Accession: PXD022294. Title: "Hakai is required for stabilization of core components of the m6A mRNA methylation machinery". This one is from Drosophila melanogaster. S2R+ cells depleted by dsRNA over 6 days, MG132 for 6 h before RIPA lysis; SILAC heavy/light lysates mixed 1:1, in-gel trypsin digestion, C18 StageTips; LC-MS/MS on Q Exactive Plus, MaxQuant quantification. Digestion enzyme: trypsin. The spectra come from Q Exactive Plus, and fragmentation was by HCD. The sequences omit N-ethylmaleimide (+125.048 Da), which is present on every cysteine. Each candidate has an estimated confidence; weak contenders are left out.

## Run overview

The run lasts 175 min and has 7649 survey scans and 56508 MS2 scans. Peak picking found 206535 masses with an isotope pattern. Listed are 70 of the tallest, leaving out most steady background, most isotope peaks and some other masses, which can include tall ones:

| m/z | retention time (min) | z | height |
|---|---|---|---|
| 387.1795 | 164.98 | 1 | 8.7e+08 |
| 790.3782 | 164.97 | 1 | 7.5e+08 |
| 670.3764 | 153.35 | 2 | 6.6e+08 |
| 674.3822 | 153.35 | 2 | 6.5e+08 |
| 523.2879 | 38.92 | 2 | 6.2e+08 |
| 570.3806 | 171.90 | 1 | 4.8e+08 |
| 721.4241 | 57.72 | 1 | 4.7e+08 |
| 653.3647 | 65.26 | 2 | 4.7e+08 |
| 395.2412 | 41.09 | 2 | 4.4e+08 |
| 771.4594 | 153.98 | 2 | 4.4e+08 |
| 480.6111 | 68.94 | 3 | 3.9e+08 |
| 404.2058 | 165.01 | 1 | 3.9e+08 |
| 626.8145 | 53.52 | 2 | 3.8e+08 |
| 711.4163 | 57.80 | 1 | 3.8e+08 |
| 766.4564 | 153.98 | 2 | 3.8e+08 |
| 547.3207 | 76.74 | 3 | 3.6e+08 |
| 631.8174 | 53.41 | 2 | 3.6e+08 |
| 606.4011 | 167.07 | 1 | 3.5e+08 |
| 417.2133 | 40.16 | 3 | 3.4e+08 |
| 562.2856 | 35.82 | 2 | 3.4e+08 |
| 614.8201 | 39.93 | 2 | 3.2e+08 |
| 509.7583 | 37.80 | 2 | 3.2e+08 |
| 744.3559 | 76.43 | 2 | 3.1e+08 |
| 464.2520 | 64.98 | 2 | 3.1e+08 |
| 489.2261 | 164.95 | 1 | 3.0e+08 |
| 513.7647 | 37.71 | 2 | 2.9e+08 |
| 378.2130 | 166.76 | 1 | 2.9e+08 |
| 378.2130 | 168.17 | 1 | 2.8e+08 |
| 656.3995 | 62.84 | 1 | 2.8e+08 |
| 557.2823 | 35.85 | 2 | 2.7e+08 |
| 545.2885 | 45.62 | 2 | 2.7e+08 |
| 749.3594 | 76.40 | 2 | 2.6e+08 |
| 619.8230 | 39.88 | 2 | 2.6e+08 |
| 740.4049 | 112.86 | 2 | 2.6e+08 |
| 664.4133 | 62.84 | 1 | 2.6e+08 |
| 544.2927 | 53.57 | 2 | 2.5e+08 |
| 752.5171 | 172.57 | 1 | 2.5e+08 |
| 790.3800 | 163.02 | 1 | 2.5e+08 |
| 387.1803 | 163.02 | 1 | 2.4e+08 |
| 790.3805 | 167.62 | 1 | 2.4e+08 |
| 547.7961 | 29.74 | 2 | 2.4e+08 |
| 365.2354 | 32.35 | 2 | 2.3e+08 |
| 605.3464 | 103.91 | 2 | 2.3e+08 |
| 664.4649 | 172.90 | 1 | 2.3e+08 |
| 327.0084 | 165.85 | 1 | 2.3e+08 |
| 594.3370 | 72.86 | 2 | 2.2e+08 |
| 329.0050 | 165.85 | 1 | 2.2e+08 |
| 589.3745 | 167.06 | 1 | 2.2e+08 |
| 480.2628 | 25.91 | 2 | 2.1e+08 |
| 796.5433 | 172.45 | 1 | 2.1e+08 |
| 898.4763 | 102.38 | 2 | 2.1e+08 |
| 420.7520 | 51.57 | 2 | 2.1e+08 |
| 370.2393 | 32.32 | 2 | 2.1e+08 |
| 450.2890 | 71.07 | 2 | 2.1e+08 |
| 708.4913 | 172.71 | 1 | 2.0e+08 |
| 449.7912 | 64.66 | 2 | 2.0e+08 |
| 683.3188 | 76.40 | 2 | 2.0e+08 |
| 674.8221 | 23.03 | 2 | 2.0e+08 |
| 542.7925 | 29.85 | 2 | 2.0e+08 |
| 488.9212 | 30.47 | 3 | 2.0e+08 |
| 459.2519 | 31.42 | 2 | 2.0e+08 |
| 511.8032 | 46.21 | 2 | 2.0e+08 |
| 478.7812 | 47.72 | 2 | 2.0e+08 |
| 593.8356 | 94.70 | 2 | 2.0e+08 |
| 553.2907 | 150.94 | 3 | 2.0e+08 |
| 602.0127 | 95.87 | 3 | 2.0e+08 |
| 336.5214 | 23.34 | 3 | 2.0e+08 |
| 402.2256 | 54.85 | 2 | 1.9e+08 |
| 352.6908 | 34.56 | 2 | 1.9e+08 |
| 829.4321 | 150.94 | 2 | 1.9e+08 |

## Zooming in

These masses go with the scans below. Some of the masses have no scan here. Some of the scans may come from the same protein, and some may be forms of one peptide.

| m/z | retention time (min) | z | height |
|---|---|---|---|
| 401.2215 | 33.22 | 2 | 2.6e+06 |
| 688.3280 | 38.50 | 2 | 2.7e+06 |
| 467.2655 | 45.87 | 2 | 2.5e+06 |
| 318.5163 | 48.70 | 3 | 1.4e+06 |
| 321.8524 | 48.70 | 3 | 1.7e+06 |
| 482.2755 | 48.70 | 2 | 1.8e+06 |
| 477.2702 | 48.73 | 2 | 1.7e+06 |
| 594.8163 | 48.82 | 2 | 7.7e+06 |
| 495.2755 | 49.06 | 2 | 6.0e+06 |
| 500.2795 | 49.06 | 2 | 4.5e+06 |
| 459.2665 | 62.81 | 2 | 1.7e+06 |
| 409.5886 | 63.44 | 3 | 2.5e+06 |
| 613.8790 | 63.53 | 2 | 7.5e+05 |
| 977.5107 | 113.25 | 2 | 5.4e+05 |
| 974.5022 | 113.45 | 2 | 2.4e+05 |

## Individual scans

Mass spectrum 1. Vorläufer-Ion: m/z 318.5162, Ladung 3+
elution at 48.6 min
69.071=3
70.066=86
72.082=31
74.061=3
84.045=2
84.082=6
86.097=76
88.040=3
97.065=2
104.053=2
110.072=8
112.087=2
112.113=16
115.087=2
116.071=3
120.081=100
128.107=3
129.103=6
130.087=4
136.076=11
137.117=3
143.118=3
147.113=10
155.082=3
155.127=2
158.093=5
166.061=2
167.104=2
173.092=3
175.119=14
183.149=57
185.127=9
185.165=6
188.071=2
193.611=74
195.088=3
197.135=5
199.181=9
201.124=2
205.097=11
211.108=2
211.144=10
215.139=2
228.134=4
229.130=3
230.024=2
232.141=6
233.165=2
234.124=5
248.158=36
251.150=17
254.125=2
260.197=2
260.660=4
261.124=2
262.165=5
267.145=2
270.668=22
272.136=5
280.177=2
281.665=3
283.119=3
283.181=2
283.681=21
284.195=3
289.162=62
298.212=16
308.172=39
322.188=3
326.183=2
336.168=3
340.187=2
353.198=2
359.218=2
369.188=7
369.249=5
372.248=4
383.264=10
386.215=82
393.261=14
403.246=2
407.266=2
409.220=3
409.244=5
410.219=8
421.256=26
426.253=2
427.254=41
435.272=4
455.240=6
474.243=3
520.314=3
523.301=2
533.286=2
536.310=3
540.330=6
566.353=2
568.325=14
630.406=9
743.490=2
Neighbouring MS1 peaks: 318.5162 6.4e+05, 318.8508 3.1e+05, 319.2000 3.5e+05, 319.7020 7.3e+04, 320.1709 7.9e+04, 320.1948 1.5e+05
Assignments:
70.07 → imm. P
86.10 → imm. L/I
110.07 → imm. H
112.09 → imm. R-NH3
120.08 → imm. F
155.08 → PG internal
158.09 → y1-NH3
175.12 → y1
193.61 → y4²⁺
195.09 → HG internal
232.14 → y2
251.15 → b2
267.15 → y5²⁺
272.14 → y3-NH3
280.18 → a3
289.16 → y3
308.17 → b3
369.19 → y4-NH3
386.22 → y4
393.26 → a4
403.25 → b4-H2O
421.26 → b4
455.24 → HGIF internal
533.29 → y5
540.33 → a5
568.33 → b5
Interpretation: LHGIFPGGR (99%)

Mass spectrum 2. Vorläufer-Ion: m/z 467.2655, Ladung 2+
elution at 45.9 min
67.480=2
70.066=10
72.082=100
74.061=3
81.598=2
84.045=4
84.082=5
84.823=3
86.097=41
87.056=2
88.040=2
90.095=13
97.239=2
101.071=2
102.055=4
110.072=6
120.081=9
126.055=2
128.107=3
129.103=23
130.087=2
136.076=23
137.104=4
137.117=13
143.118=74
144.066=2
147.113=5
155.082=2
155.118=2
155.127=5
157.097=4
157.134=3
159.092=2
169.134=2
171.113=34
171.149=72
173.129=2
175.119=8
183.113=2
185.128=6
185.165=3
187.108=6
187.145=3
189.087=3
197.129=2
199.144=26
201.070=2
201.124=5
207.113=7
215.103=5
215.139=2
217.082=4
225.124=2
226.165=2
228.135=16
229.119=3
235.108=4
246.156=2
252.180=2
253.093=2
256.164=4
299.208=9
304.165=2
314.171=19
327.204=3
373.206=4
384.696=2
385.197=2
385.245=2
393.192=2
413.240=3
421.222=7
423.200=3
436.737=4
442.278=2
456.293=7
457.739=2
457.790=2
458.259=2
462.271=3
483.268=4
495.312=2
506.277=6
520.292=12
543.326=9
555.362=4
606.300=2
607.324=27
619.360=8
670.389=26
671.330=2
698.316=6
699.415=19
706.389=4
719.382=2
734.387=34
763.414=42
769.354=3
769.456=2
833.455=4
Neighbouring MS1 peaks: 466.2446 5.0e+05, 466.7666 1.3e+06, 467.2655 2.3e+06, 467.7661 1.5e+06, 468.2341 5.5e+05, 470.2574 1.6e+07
Assignments:
72.08 → imm. V
74.06 → imm. T
86.10 → imm. L/I
129.10 → VG-CO internal
143.12 → a2
157.10 → VG internal
171.11 → b2
173.13 → VT-CO internal
175.12 → y1
183.11 → VT-H2O internal
187.15 → TL-CO internal
197.13 → TL-H2O internal
201.12 → VT internal
215.14 → TL internal
228.14 → b3
246.16 → y2
256.16 → VGV internal
299.21 → a4
304.17 → y5²⁺
327.20 → b4
373.21 → y7-H2O²⁺
393.19 → y3
442.28 → y4-CH4SO
458.26 → precursor-H2O²⁺
506.28 → y4
543.33 → y5-CH4SO
607.32 → y5
699.42 → y7-CH4SO
706.39 → y6
763.41 → y7
Interpretation: AVGVTLM[Oxidation]AR (99%)
Probable co-eluting peptide: VVDVVVM[Oxidation]R [z=2] - b2 199.14, b3 314.17, b4 413.24, y3 421.22, y4 520.29, y5 619.36, y6 734.39, y7 833.46

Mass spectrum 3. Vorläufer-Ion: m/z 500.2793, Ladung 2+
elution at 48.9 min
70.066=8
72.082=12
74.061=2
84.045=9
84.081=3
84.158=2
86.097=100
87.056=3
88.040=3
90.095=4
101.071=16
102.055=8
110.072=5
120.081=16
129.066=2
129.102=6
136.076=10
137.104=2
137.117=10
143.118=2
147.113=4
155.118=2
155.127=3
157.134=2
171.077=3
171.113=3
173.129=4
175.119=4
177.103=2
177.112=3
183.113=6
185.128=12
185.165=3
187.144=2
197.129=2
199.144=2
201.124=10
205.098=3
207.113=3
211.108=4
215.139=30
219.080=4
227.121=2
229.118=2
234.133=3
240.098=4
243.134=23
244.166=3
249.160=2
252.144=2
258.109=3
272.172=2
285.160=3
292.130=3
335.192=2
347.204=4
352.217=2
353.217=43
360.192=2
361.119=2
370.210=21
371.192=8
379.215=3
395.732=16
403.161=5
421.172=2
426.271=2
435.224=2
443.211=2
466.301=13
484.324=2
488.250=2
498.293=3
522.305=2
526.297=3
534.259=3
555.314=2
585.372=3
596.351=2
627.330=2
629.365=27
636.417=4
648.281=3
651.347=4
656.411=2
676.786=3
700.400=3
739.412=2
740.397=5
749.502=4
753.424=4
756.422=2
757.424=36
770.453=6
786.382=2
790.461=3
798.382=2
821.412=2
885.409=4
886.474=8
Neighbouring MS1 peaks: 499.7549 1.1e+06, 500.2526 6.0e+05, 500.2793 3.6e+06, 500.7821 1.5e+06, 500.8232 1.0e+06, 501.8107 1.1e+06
Assignments:
70.07 → imm. P
84.05 → imm. E-H2O
86.10 → imm. L/I
101.07 → imm. Q
102.06 → imm. E
136.08 → imm. Y
185.13 → y1
215.14 → a2
240.10 → EQ-H2O internal
243.13 → b2
258.11 → EQ internal
292.13 → QY internal
353.22 → y3
371.19 → b3
379.22 → y6²⁺
403.16 → EQY-H2O internal
421.17 → EQY internal
435.22 → y7-NH3²⁺
466.30 → y4
534.26 → b4
629.37 → y5
740.40 → y6-NH3
757.42 → y6
886.47 → y7
Interpretation: IEQYIPAR[Label:13C(6)15N(4)] (99%)

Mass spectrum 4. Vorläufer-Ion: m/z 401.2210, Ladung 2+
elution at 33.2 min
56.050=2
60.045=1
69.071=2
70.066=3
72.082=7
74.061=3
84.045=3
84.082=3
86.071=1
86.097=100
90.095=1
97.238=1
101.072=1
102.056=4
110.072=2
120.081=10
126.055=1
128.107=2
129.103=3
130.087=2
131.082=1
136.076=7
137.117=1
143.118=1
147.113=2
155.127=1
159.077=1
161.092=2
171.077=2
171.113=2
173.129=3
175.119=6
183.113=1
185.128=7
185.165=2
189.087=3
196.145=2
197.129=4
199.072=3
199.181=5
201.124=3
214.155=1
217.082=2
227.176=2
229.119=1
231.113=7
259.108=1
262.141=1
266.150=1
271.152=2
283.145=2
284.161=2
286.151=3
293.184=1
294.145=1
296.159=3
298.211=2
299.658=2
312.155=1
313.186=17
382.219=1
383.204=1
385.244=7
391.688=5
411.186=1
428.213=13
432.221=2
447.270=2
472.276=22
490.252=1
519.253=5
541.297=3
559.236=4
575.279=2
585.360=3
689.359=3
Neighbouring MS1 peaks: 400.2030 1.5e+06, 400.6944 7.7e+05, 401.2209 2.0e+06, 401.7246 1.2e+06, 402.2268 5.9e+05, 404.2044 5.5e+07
Assignments:
60.05 → imm. S
84.05 → imm. E-H2O
86.10 → imm. L/I
102.06 → a1
173.13 → SI-CO internal
183.11 → SI-H2O internal
185.13 → y1
189.09 → a2
199.07 → b2-H2O
201.12 → SI internal
217.08 → b2
293.18 → y5²⁺
298.21 → y2
312.16 → b3-H2O
385.24 → y3
472.28 → y4
585.36 → y5
Interpretation: ESISSLR[Label:13C(6)15N(4)] (98%)

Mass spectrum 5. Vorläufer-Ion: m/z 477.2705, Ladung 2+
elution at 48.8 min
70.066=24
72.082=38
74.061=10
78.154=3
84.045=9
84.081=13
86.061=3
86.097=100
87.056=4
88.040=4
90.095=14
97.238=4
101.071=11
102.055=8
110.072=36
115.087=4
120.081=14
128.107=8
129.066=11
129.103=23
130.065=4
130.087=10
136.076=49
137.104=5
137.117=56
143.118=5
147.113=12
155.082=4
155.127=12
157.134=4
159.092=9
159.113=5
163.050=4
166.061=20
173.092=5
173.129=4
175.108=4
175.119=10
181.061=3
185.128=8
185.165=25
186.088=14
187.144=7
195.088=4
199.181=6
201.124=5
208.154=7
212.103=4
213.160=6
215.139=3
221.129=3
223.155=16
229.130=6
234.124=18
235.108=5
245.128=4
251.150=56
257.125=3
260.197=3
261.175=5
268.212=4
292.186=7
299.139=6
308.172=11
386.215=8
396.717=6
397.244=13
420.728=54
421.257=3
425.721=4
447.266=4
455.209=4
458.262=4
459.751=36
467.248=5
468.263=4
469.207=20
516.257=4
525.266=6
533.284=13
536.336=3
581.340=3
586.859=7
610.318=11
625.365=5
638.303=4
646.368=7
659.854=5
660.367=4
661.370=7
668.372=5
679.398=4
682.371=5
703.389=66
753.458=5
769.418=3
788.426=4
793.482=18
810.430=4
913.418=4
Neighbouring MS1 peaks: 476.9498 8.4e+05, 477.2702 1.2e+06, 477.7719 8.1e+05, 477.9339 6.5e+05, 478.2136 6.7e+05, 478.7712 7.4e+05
Same neutral mass as scan 1, at another charge and at about the same time. The peaks in common include scan 1's b2, b3, b4, y1, y4 and y5.
Assignments:
70.07 → imm. P
86.10 → imm. L/I
110.07 → imm. H
120.08 → imm. F
175.12 → y1
212.10 → PGG internal
223.16 → a2
251.15 → b2
308.17 → b3
386.22 → y4
420.73 → y8²⁺
421.26 → b4
468.26 → precursor-H2O²⁺
516.26 → y5-NH3
533.28 → y5
646.37 → y6
703.39 → y7
Interpretation: LHGIFPGGR (99%)

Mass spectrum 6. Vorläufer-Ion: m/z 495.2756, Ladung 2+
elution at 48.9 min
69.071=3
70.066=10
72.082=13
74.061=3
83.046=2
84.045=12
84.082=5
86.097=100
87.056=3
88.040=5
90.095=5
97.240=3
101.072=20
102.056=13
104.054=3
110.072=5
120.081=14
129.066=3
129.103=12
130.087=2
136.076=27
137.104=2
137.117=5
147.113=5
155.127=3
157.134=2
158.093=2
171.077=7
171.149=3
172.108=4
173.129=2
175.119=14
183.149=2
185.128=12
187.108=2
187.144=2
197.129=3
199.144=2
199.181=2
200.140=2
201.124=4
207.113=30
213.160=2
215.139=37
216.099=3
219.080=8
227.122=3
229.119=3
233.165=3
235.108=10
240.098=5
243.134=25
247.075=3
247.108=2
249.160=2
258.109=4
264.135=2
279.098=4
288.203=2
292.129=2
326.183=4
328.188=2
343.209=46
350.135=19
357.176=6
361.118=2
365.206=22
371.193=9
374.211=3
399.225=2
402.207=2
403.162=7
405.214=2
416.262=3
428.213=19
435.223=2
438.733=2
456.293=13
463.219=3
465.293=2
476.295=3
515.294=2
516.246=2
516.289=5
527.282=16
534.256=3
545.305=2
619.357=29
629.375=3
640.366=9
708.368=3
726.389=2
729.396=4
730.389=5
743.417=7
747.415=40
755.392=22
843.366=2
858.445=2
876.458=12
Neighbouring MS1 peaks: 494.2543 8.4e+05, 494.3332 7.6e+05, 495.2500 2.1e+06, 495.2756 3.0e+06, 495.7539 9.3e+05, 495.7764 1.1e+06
Relative to scan 3, the neutral mass is about 10.01 Da lighter. Recurring here: scan 3's b2, b3 and b4. Moved by the same mass: scan 3's y1 to 175.12, y3 to 343.21, y4 to 456.29, y5 to 619.36, y6 to 747.42.
Assignments:
70.07 → imm. P
84.05 → imm. E-H2O
86.10 → imm. L/I
101.07 → imm. Q
102.06 → imm. E
136.08 → imm. Y
158.09 → y1-NH3
175.12 → y1
215.14 → a2
240.10 → EQ-H2O internal
243.13 → b2
258.11 → EQ internal
264.14 → QY-CO internal
292.13 → QY internal
326.18 → y3-NH3
343.21 → y3
371.19 → b3
374.21 → y6²⁺
405.21 → QYI internal
438.73 → y7²⁺
456.29 → y4
516.25 → b4-H2O
534.26 → b4
619.36 → y5
726.39 → b6-H2O
730.39 → y6-NH3
747.42 → y6
858.45 → y7-H2O
876.46 → y7
Interpretation: IEQYIPAR (99%)

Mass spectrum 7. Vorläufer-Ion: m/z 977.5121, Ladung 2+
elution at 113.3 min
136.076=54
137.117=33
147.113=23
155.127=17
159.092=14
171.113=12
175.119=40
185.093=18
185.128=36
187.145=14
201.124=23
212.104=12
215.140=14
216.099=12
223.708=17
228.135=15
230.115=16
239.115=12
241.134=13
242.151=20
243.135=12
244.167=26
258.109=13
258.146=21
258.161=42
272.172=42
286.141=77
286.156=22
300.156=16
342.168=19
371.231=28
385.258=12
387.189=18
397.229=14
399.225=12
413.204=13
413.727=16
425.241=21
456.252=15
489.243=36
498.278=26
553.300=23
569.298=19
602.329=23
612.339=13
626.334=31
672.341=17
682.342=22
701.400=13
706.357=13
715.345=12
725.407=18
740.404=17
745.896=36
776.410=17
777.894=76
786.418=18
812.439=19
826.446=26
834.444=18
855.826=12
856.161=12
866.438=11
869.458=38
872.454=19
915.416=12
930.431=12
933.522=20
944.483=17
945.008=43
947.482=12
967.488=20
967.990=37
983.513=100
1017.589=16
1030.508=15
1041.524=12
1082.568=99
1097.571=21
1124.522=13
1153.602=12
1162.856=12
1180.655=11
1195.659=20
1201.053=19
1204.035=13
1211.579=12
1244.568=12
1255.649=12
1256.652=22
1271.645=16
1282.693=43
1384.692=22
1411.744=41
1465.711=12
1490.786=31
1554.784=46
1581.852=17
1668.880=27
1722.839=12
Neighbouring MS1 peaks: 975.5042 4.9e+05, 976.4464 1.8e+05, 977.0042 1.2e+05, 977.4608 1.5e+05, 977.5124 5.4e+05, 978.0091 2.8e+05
Assignments:
137.12 → y1-H2O
155.13 → y1
159.09 → imm. W
258.15 → SGL internal
258.16 → a2
286.16 → b2
300.16 → GLE internal
387.19 → SGLE internal
397.23 → y3
498.28 → y4
626.33 → y5
672.34 → b6
706.36 → y13²⁺
725.41 → y6
812.44 → y7
869.46 → y8
872.45 → b8
983.51 → y9
1082.57 → y10
1195.66 → y11
1282.69 → y12
1411.74 → y13
1581.85 → y15
1668.88 → y16
Interpretation: WVSGLESIVNGSVQTNQK[Label:13C(6)15N(2)] (99%)

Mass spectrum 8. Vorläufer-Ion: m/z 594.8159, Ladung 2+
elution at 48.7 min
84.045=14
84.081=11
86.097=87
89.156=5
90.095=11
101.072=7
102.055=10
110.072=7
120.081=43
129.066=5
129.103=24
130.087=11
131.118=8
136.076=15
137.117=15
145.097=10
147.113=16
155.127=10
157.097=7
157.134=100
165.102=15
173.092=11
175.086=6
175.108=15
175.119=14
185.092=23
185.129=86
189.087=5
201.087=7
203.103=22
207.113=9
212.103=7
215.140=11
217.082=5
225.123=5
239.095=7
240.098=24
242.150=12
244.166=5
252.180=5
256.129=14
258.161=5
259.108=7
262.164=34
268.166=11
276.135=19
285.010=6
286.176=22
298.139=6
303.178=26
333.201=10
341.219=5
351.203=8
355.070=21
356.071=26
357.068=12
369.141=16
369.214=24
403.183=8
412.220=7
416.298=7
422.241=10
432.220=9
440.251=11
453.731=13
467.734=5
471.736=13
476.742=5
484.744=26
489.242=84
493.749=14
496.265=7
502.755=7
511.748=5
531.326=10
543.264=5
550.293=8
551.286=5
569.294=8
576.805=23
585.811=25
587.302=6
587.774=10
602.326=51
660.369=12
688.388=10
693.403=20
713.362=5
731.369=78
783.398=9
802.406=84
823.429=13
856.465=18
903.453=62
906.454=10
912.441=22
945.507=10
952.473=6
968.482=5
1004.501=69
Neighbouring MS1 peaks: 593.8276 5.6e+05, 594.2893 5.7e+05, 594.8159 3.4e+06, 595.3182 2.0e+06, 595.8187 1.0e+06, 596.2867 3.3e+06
Assignments:
84.05 → imm. E-H2O
86.10 → imm. L/I
101.07 → imm. Q
102.06 → imm. E
145.10 → TA-CO internal
157.13 → a2
173.09 → TA internal
175.11 → TT-CO internal
175.12 → y1
185.09 → TT-H2O internal
185.13 → b2
201.09 → AE internal
203.10 → TT internal
215.14 → LT internal
268.17 → b3-H2O
286.18 → b3
303.18 → y2
369.21 → b4-H2O
403.18 → TTAE internal
432.22 → y3
440.25 → b5-H2O
489.24 → y4
493.75 → y9-H2O²⁺
502.76 → y9²⁺
550.29 → y10-H2O²⁺
569.29 → b6-H2O
585.81 → precursor-H2O²⁺
587.30 → b6
602.33 → y5
713.36 → y6-H2O
731.37 → y6
802.41 → y7
903.45 → y8
1004.50 → y9
Interpretation: ALTTAELGEQR (99%)

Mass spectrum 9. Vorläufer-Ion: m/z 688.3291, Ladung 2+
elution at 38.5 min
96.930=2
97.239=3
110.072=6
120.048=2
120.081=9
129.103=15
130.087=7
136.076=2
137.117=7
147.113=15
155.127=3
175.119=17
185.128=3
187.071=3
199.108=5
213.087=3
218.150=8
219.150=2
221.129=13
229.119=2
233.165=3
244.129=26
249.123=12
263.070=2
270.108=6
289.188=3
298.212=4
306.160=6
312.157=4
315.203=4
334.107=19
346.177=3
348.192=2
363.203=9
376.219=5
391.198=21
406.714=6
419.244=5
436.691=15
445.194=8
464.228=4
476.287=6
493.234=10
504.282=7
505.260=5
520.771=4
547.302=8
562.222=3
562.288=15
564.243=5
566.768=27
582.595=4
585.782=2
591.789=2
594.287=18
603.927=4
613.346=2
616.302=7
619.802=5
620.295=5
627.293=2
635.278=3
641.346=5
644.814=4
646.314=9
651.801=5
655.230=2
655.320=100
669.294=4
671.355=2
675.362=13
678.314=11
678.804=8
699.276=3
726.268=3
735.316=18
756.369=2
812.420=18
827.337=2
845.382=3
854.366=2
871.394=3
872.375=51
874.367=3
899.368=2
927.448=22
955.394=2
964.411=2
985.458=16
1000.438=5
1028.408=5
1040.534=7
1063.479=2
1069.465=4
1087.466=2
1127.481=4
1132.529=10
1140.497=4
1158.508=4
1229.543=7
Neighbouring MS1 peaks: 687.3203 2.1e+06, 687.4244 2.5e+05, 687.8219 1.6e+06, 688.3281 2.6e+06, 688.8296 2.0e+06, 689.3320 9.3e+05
Assignments:
110.07 → imm. H
120.08 → imm. F
129.10 → y1-H2O
130.09 → y1-NH3
147.11 → y1
218.15 → y2
244.13 → b3
289.19 → y3
363.20 → a4
376.22 → y4
391.20 → b4
436.69 → y8²⁺
476.29 → a5
493.23 → y9²⁺
504.28 → b5
505.26 → y5
566.77 → y10²⁺
613.35 → a6
616.30 → y11²⁺
620.30 → y6
641.35 → b6
644.81 → y12²⁺
735.32 → y7
756.37 → b7
854.37 → y8-H2O
871.39 → b8
872.38 → y8
985.46 → y9
1000.44 → b9
1069.47 → b10-H2O
1087.47 → b10
1132.53 → y10
1140.50 → b11-H2O
1158.51 → b11
1229.54 → b12
Interpretation: SGVFIHDDESAAK (99%)

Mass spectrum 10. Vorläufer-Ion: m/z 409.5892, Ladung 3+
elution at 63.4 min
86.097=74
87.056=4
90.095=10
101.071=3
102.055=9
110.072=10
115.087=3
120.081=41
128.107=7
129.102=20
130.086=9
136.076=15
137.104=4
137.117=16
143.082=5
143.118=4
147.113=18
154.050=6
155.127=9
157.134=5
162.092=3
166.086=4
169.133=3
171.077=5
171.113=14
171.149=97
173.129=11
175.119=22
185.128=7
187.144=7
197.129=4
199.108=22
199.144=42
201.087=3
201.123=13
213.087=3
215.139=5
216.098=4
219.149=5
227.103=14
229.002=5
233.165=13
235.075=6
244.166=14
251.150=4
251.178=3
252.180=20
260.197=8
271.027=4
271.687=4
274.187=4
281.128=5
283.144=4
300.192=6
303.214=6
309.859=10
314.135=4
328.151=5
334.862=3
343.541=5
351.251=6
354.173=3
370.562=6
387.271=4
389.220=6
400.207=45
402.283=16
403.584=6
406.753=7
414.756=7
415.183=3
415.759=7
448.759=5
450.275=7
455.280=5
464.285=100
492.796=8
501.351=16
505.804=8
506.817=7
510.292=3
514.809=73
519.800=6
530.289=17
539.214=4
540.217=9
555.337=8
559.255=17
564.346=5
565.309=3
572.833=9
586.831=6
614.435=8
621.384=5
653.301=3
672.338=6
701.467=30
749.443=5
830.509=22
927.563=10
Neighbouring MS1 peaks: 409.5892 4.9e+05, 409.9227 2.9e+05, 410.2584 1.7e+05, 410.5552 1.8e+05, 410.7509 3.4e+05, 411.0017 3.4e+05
Assignments:
86.10 → imm. L/I
102.06 → imm. E
171.11 → TP-CO internal
171.15 → a2
173.13 → VT-CO internal
175.12 → y1
199.11 → TP internal
199.14 → b2
201.12 → VT internal
227.10 → PE internal
251.18 → y4²⁺
300.19 → b3
303.21 → y2
309.86 → y8³⁺
314.14 → PES internal
328.15 → TPE internal
343.54 → y9³⁺
402.28 → y3
403.58 → precursor-H2O³⁺
406.75 → y7-H2O²⁺
415.18 → TPES internal
415.76 → y7²⁺
455.28 → y8-H2O²⁺
464.29 → y8²⁺
501.35 → y4
505.80 → y9-H2O²⁺
514.81 → y9²⁺
555.34 → y10-H2O²⁺
564.35 → y10²⁺
614.44 → y5
701.47 → y6
830.51 → y7
927.56 → y8
Interpretation: VVTPESLVVKR (99%)

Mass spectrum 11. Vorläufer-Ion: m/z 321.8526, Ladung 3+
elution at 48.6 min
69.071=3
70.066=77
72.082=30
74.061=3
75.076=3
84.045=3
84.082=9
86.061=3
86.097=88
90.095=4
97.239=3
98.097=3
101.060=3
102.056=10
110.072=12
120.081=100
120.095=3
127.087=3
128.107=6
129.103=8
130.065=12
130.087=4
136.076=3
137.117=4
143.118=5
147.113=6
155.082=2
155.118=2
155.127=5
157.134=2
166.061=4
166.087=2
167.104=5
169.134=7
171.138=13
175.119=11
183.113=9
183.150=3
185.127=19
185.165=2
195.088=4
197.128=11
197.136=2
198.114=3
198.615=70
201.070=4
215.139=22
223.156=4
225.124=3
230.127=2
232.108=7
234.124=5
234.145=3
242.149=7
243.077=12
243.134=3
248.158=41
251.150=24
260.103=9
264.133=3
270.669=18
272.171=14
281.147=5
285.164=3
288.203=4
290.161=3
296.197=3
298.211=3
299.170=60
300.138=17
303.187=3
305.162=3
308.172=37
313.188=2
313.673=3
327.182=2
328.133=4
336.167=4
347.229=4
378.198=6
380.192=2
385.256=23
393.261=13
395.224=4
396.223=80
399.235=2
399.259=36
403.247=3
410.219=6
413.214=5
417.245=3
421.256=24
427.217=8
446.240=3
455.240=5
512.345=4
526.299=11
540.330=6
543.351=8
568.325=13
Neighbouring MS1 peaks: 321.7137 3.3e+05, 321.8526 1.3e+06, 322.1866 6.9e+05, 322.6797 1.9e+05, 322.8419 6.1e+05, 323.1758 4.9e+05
Against scan 1, this peptide measures about 10.01 Da heavier. Recurring here: scan 1's b2, b3, b4 and b5. Shifted by that mass, divided by the ion's charge: scan 1's y1 to 185.13, y2 to 242.15, y3 to 299.17, y4 to 396.22, y4²⁺ to 198.62.
Assignments:
70.07 → imm. P
86.10 → imm. L/I
110.07 → imm. H
120.08 → imm. F
127.09 → PG-CO internal
155.08 → PG internal
185.13 → y1
195.09 → HG internal
198.62 → y4²⁺
223.16 → a2
225.12 → y2-NH3
242.15 → y2
251.15 → b2
290.16 → b3-H2O
299.17 → y3
308.17 → b3
393.26 → a4
396.22 → y4
403.25 → b4-H2O
421.26 → b4
455.24 → HGIF internal
540.33 → a5
568.33 → b5
Interpretation: LHGIFPGGR[Label:13C(6)15N(4)] (99%)

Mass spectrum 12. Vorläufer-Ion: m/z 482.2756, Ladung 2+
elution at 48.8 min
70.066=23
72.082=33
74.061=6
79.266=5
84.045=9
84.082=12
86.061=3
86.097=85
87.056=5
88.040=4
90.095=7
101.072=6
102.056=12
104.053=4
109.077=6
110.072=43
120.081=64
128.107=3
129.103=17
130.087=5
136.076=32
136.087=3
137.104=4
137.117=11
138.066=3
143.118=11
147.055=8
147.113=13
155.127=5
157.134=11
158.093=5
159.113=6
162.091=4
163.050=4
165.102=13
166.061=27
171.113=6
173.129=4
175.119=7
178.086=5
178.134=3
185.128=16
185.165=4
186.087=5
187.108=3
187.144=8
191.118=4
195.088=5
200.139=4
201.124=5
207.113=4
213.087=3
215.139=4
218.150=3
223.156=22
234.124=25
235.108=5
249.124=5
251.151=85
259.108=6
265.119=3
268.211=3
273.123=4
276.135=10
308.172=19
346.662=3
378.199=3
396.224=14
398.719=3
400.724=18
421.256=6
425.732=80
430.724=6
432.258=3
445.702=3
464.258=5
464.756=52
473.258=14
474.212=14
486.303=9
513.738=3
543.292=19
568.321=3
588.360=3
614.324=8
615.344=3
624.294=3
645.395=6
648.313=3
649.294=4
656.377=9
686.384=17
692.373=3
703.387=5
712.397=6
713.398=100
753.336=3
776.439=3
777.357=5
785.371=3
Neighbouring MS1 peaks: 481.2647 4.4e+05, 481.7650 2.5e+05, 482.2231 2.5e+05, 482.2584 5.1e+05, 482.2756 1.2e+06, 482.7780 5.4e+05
The same neutral mass as scan 11, in a different charge state and at about the same time. The peaks in common include that scan's b2, b3, b4, b5, y1 and y4.
Assignments:
70.07 → imm. P
86.10 → imm. L/I
110.07 → imm. H
120.08 → imm. F
143.12 → GI-CO internal
171.11 → GI internal
185.13 → y1
195.09 → HG internal
223.16 → a2
251.15 → b2
308.17 → b3
396.22 → y4
421.26 → b4
425.73 → y8²⁺
543.29 → y5
568.32 → b5
656.38 → y6
713.40 → y7
Interpretation: LHGIFPGGR[Label:13C(6)15N(4)] (99%)

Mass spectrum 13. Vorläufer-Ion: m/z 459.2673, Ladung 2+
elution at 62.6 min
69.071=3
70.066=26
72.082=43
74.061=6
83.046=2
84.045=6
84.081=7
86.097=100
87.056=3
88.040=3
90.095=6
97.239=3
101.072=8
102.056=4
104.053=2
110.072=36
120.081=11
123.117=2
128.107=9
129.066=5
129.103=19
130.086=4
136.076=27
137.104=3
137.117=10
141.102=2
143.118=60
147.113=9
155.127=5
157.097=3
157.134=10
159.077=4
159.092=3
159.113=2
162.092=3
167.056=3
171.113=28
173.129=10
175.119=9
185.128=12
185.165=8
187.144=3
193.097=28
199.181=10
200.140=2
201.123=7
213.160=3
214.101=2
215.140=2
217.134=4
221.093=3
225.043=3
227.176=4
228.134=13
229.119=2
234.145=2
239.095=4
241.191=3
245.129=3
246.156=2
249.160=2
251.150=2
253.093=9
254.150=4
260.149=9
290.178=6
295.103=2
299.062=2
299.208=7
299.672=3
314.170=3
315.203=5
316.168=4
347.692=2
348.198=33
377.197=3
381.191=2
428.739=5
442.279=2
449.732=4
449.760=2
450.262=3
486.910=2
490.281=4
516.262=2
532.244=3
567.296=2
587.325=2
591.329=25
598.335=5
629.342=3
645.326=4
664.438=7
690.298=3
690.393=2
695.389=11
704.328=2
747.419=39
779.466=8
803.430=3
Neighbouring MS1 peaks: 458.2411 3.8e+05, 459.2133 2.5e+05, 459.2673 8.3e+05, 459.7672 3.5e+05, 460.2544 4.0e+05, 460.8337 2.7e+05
Against scan 2, this peptide measures about 16.00 Da lighter. The peaks in common include that scan's b2, b3, y1 and y2. Shifted by that mass: that scan's y3 to 377.20, y4 to 490.28, y5 to 591.33, y6 to 690.39, y7 to 747.42.
Assignments:
72.08 → imm. V
74.06 → imm. T
86.10 → imm. L/I
104.05 → imm. M
143.12 → a2
171.11 → b2
175.12 → y1
200.14 → a3
228.13 → b3
246.16 → y2
316.17 → LMA internal
377.20 → y3
450.26 → precursor-H2O²⁺
490.28 → y4
591.33 → y5
690.39 → y6
747.42 → y7
Interpretation: AVGVTLMAR (99%)

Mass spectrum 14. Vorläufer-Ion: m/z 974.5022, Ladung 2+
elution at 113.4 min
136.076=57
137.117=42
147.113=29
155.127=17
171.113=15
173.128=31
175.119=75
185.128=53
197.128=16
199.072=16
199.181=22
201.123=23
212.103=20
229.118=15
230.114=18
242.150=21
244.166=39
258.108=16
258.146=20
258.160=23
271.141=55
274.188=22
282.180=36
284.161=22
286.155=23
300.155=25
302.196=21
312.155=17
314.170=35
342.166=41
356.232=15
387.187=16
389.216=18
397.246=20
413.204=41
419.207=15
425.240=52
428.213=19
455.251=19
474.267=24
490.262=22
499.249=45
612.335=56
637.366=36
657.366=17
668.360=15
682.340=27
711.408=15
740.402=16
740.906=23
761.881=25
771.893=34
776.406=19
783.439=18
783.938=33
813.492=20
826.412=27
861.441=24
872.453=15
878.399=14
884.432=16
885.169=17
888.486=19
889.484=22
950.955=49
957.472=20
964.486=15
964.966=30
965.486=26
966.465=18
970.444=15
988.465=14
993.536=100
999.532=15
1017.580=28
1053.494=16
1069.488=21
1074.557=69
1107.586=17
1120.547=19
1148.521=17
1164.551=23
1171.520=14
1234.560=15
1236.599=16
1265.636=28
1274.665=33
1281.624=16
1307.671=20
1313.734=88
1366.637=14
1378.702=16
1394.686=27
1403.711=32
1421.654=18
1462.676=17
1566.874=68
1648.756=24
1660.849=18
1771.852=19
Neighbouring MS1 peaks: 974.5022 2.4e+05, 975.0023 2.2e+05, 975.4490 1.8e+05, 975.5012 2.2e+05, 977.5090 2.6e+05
Assignments:
147.11 → y1
258.15 → y2-NH3
258.16 → a2
286.16 → b2
389.22 → y3
490.26 → y4
861.44 → y8
872.45 → b8
957.47 → y9-H2O
1074.56 → y10
1274.67 → y12
1403.71 → y13
1660.85 → y16
Interpretation: WVSGLESIVNGSVQTNQK isolated at M+2 (75%)

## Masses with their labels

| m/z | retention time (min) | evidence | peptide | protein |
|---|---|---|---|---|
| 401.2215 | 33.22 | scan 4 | ESISSLR[Label:13C(6)15N(4)] | RE24176p (Q8IMF4) |
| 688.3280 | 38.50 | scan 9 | SGVFIHDDESAAK | RE24176p (Q8IMF4) |
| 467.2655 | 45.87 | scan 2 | AVGVTLM[Oxidation]AR | RE24176p (Q8IMF4) |
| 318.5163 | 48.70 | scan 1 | LHGIFPGGR | RE24176p (Q8IMF4) |
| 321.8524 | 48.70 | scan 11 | LHGIFPGGR[Label:13C(6)15N(4)] | RE24176p (Q8IMF4) |
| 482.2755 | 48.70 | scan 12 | LHGIFPGGR[Label:13C(6)15N(4)] | RE24176p (Q8IMF4) |
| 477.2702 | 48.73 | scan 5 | LHGIFPGGR | RE24176p (Q8IMF4) |
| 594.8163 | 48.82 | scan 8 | ALTTAELGEQR | RE24176p (Q8IMF4) |
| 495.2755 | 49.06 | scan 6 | IEQYIPAR | RE24176p (Q8IMF4) |
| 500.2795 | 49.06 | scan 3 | IEQYIPAR[Label:13C(6)15N(4)] | RE24176p (Q8IMF4) |
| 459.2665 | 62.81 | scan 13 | AVGVTLMAR | RE24176p (Q8IMF4) |
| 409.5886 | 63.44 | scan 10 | VVTPESLVVKR | RE24176p (Q8IMF4) |
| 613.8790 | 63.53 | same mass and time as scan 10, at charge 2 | VVTPESLVVKR | RE24176p (Q8IMF4) |
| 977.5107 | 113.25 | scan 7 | WVSGLESIVNGSVQTNQK[Label:13C(6)15N(2)] | RE24176p (Q8IMF4) |
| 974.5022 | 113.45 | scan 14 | WVSGLESIVNGSVQTNQK isolated at M+2 (uncertain) | RE24176p (Q8IMF4), if the peptide is right |

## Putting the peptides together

- Scans 1, 2, 3, 4, 5, 6, 7, 8, 9, 10, 11, 12 and 13: 8 peptides of RE24176p (Dmel\CG2201, Q8IMF4). These scans cover residues 67-77, 121-142, 225-252, 285-302 and 364-370 of its 554 residues. Scan 14 may belong here too.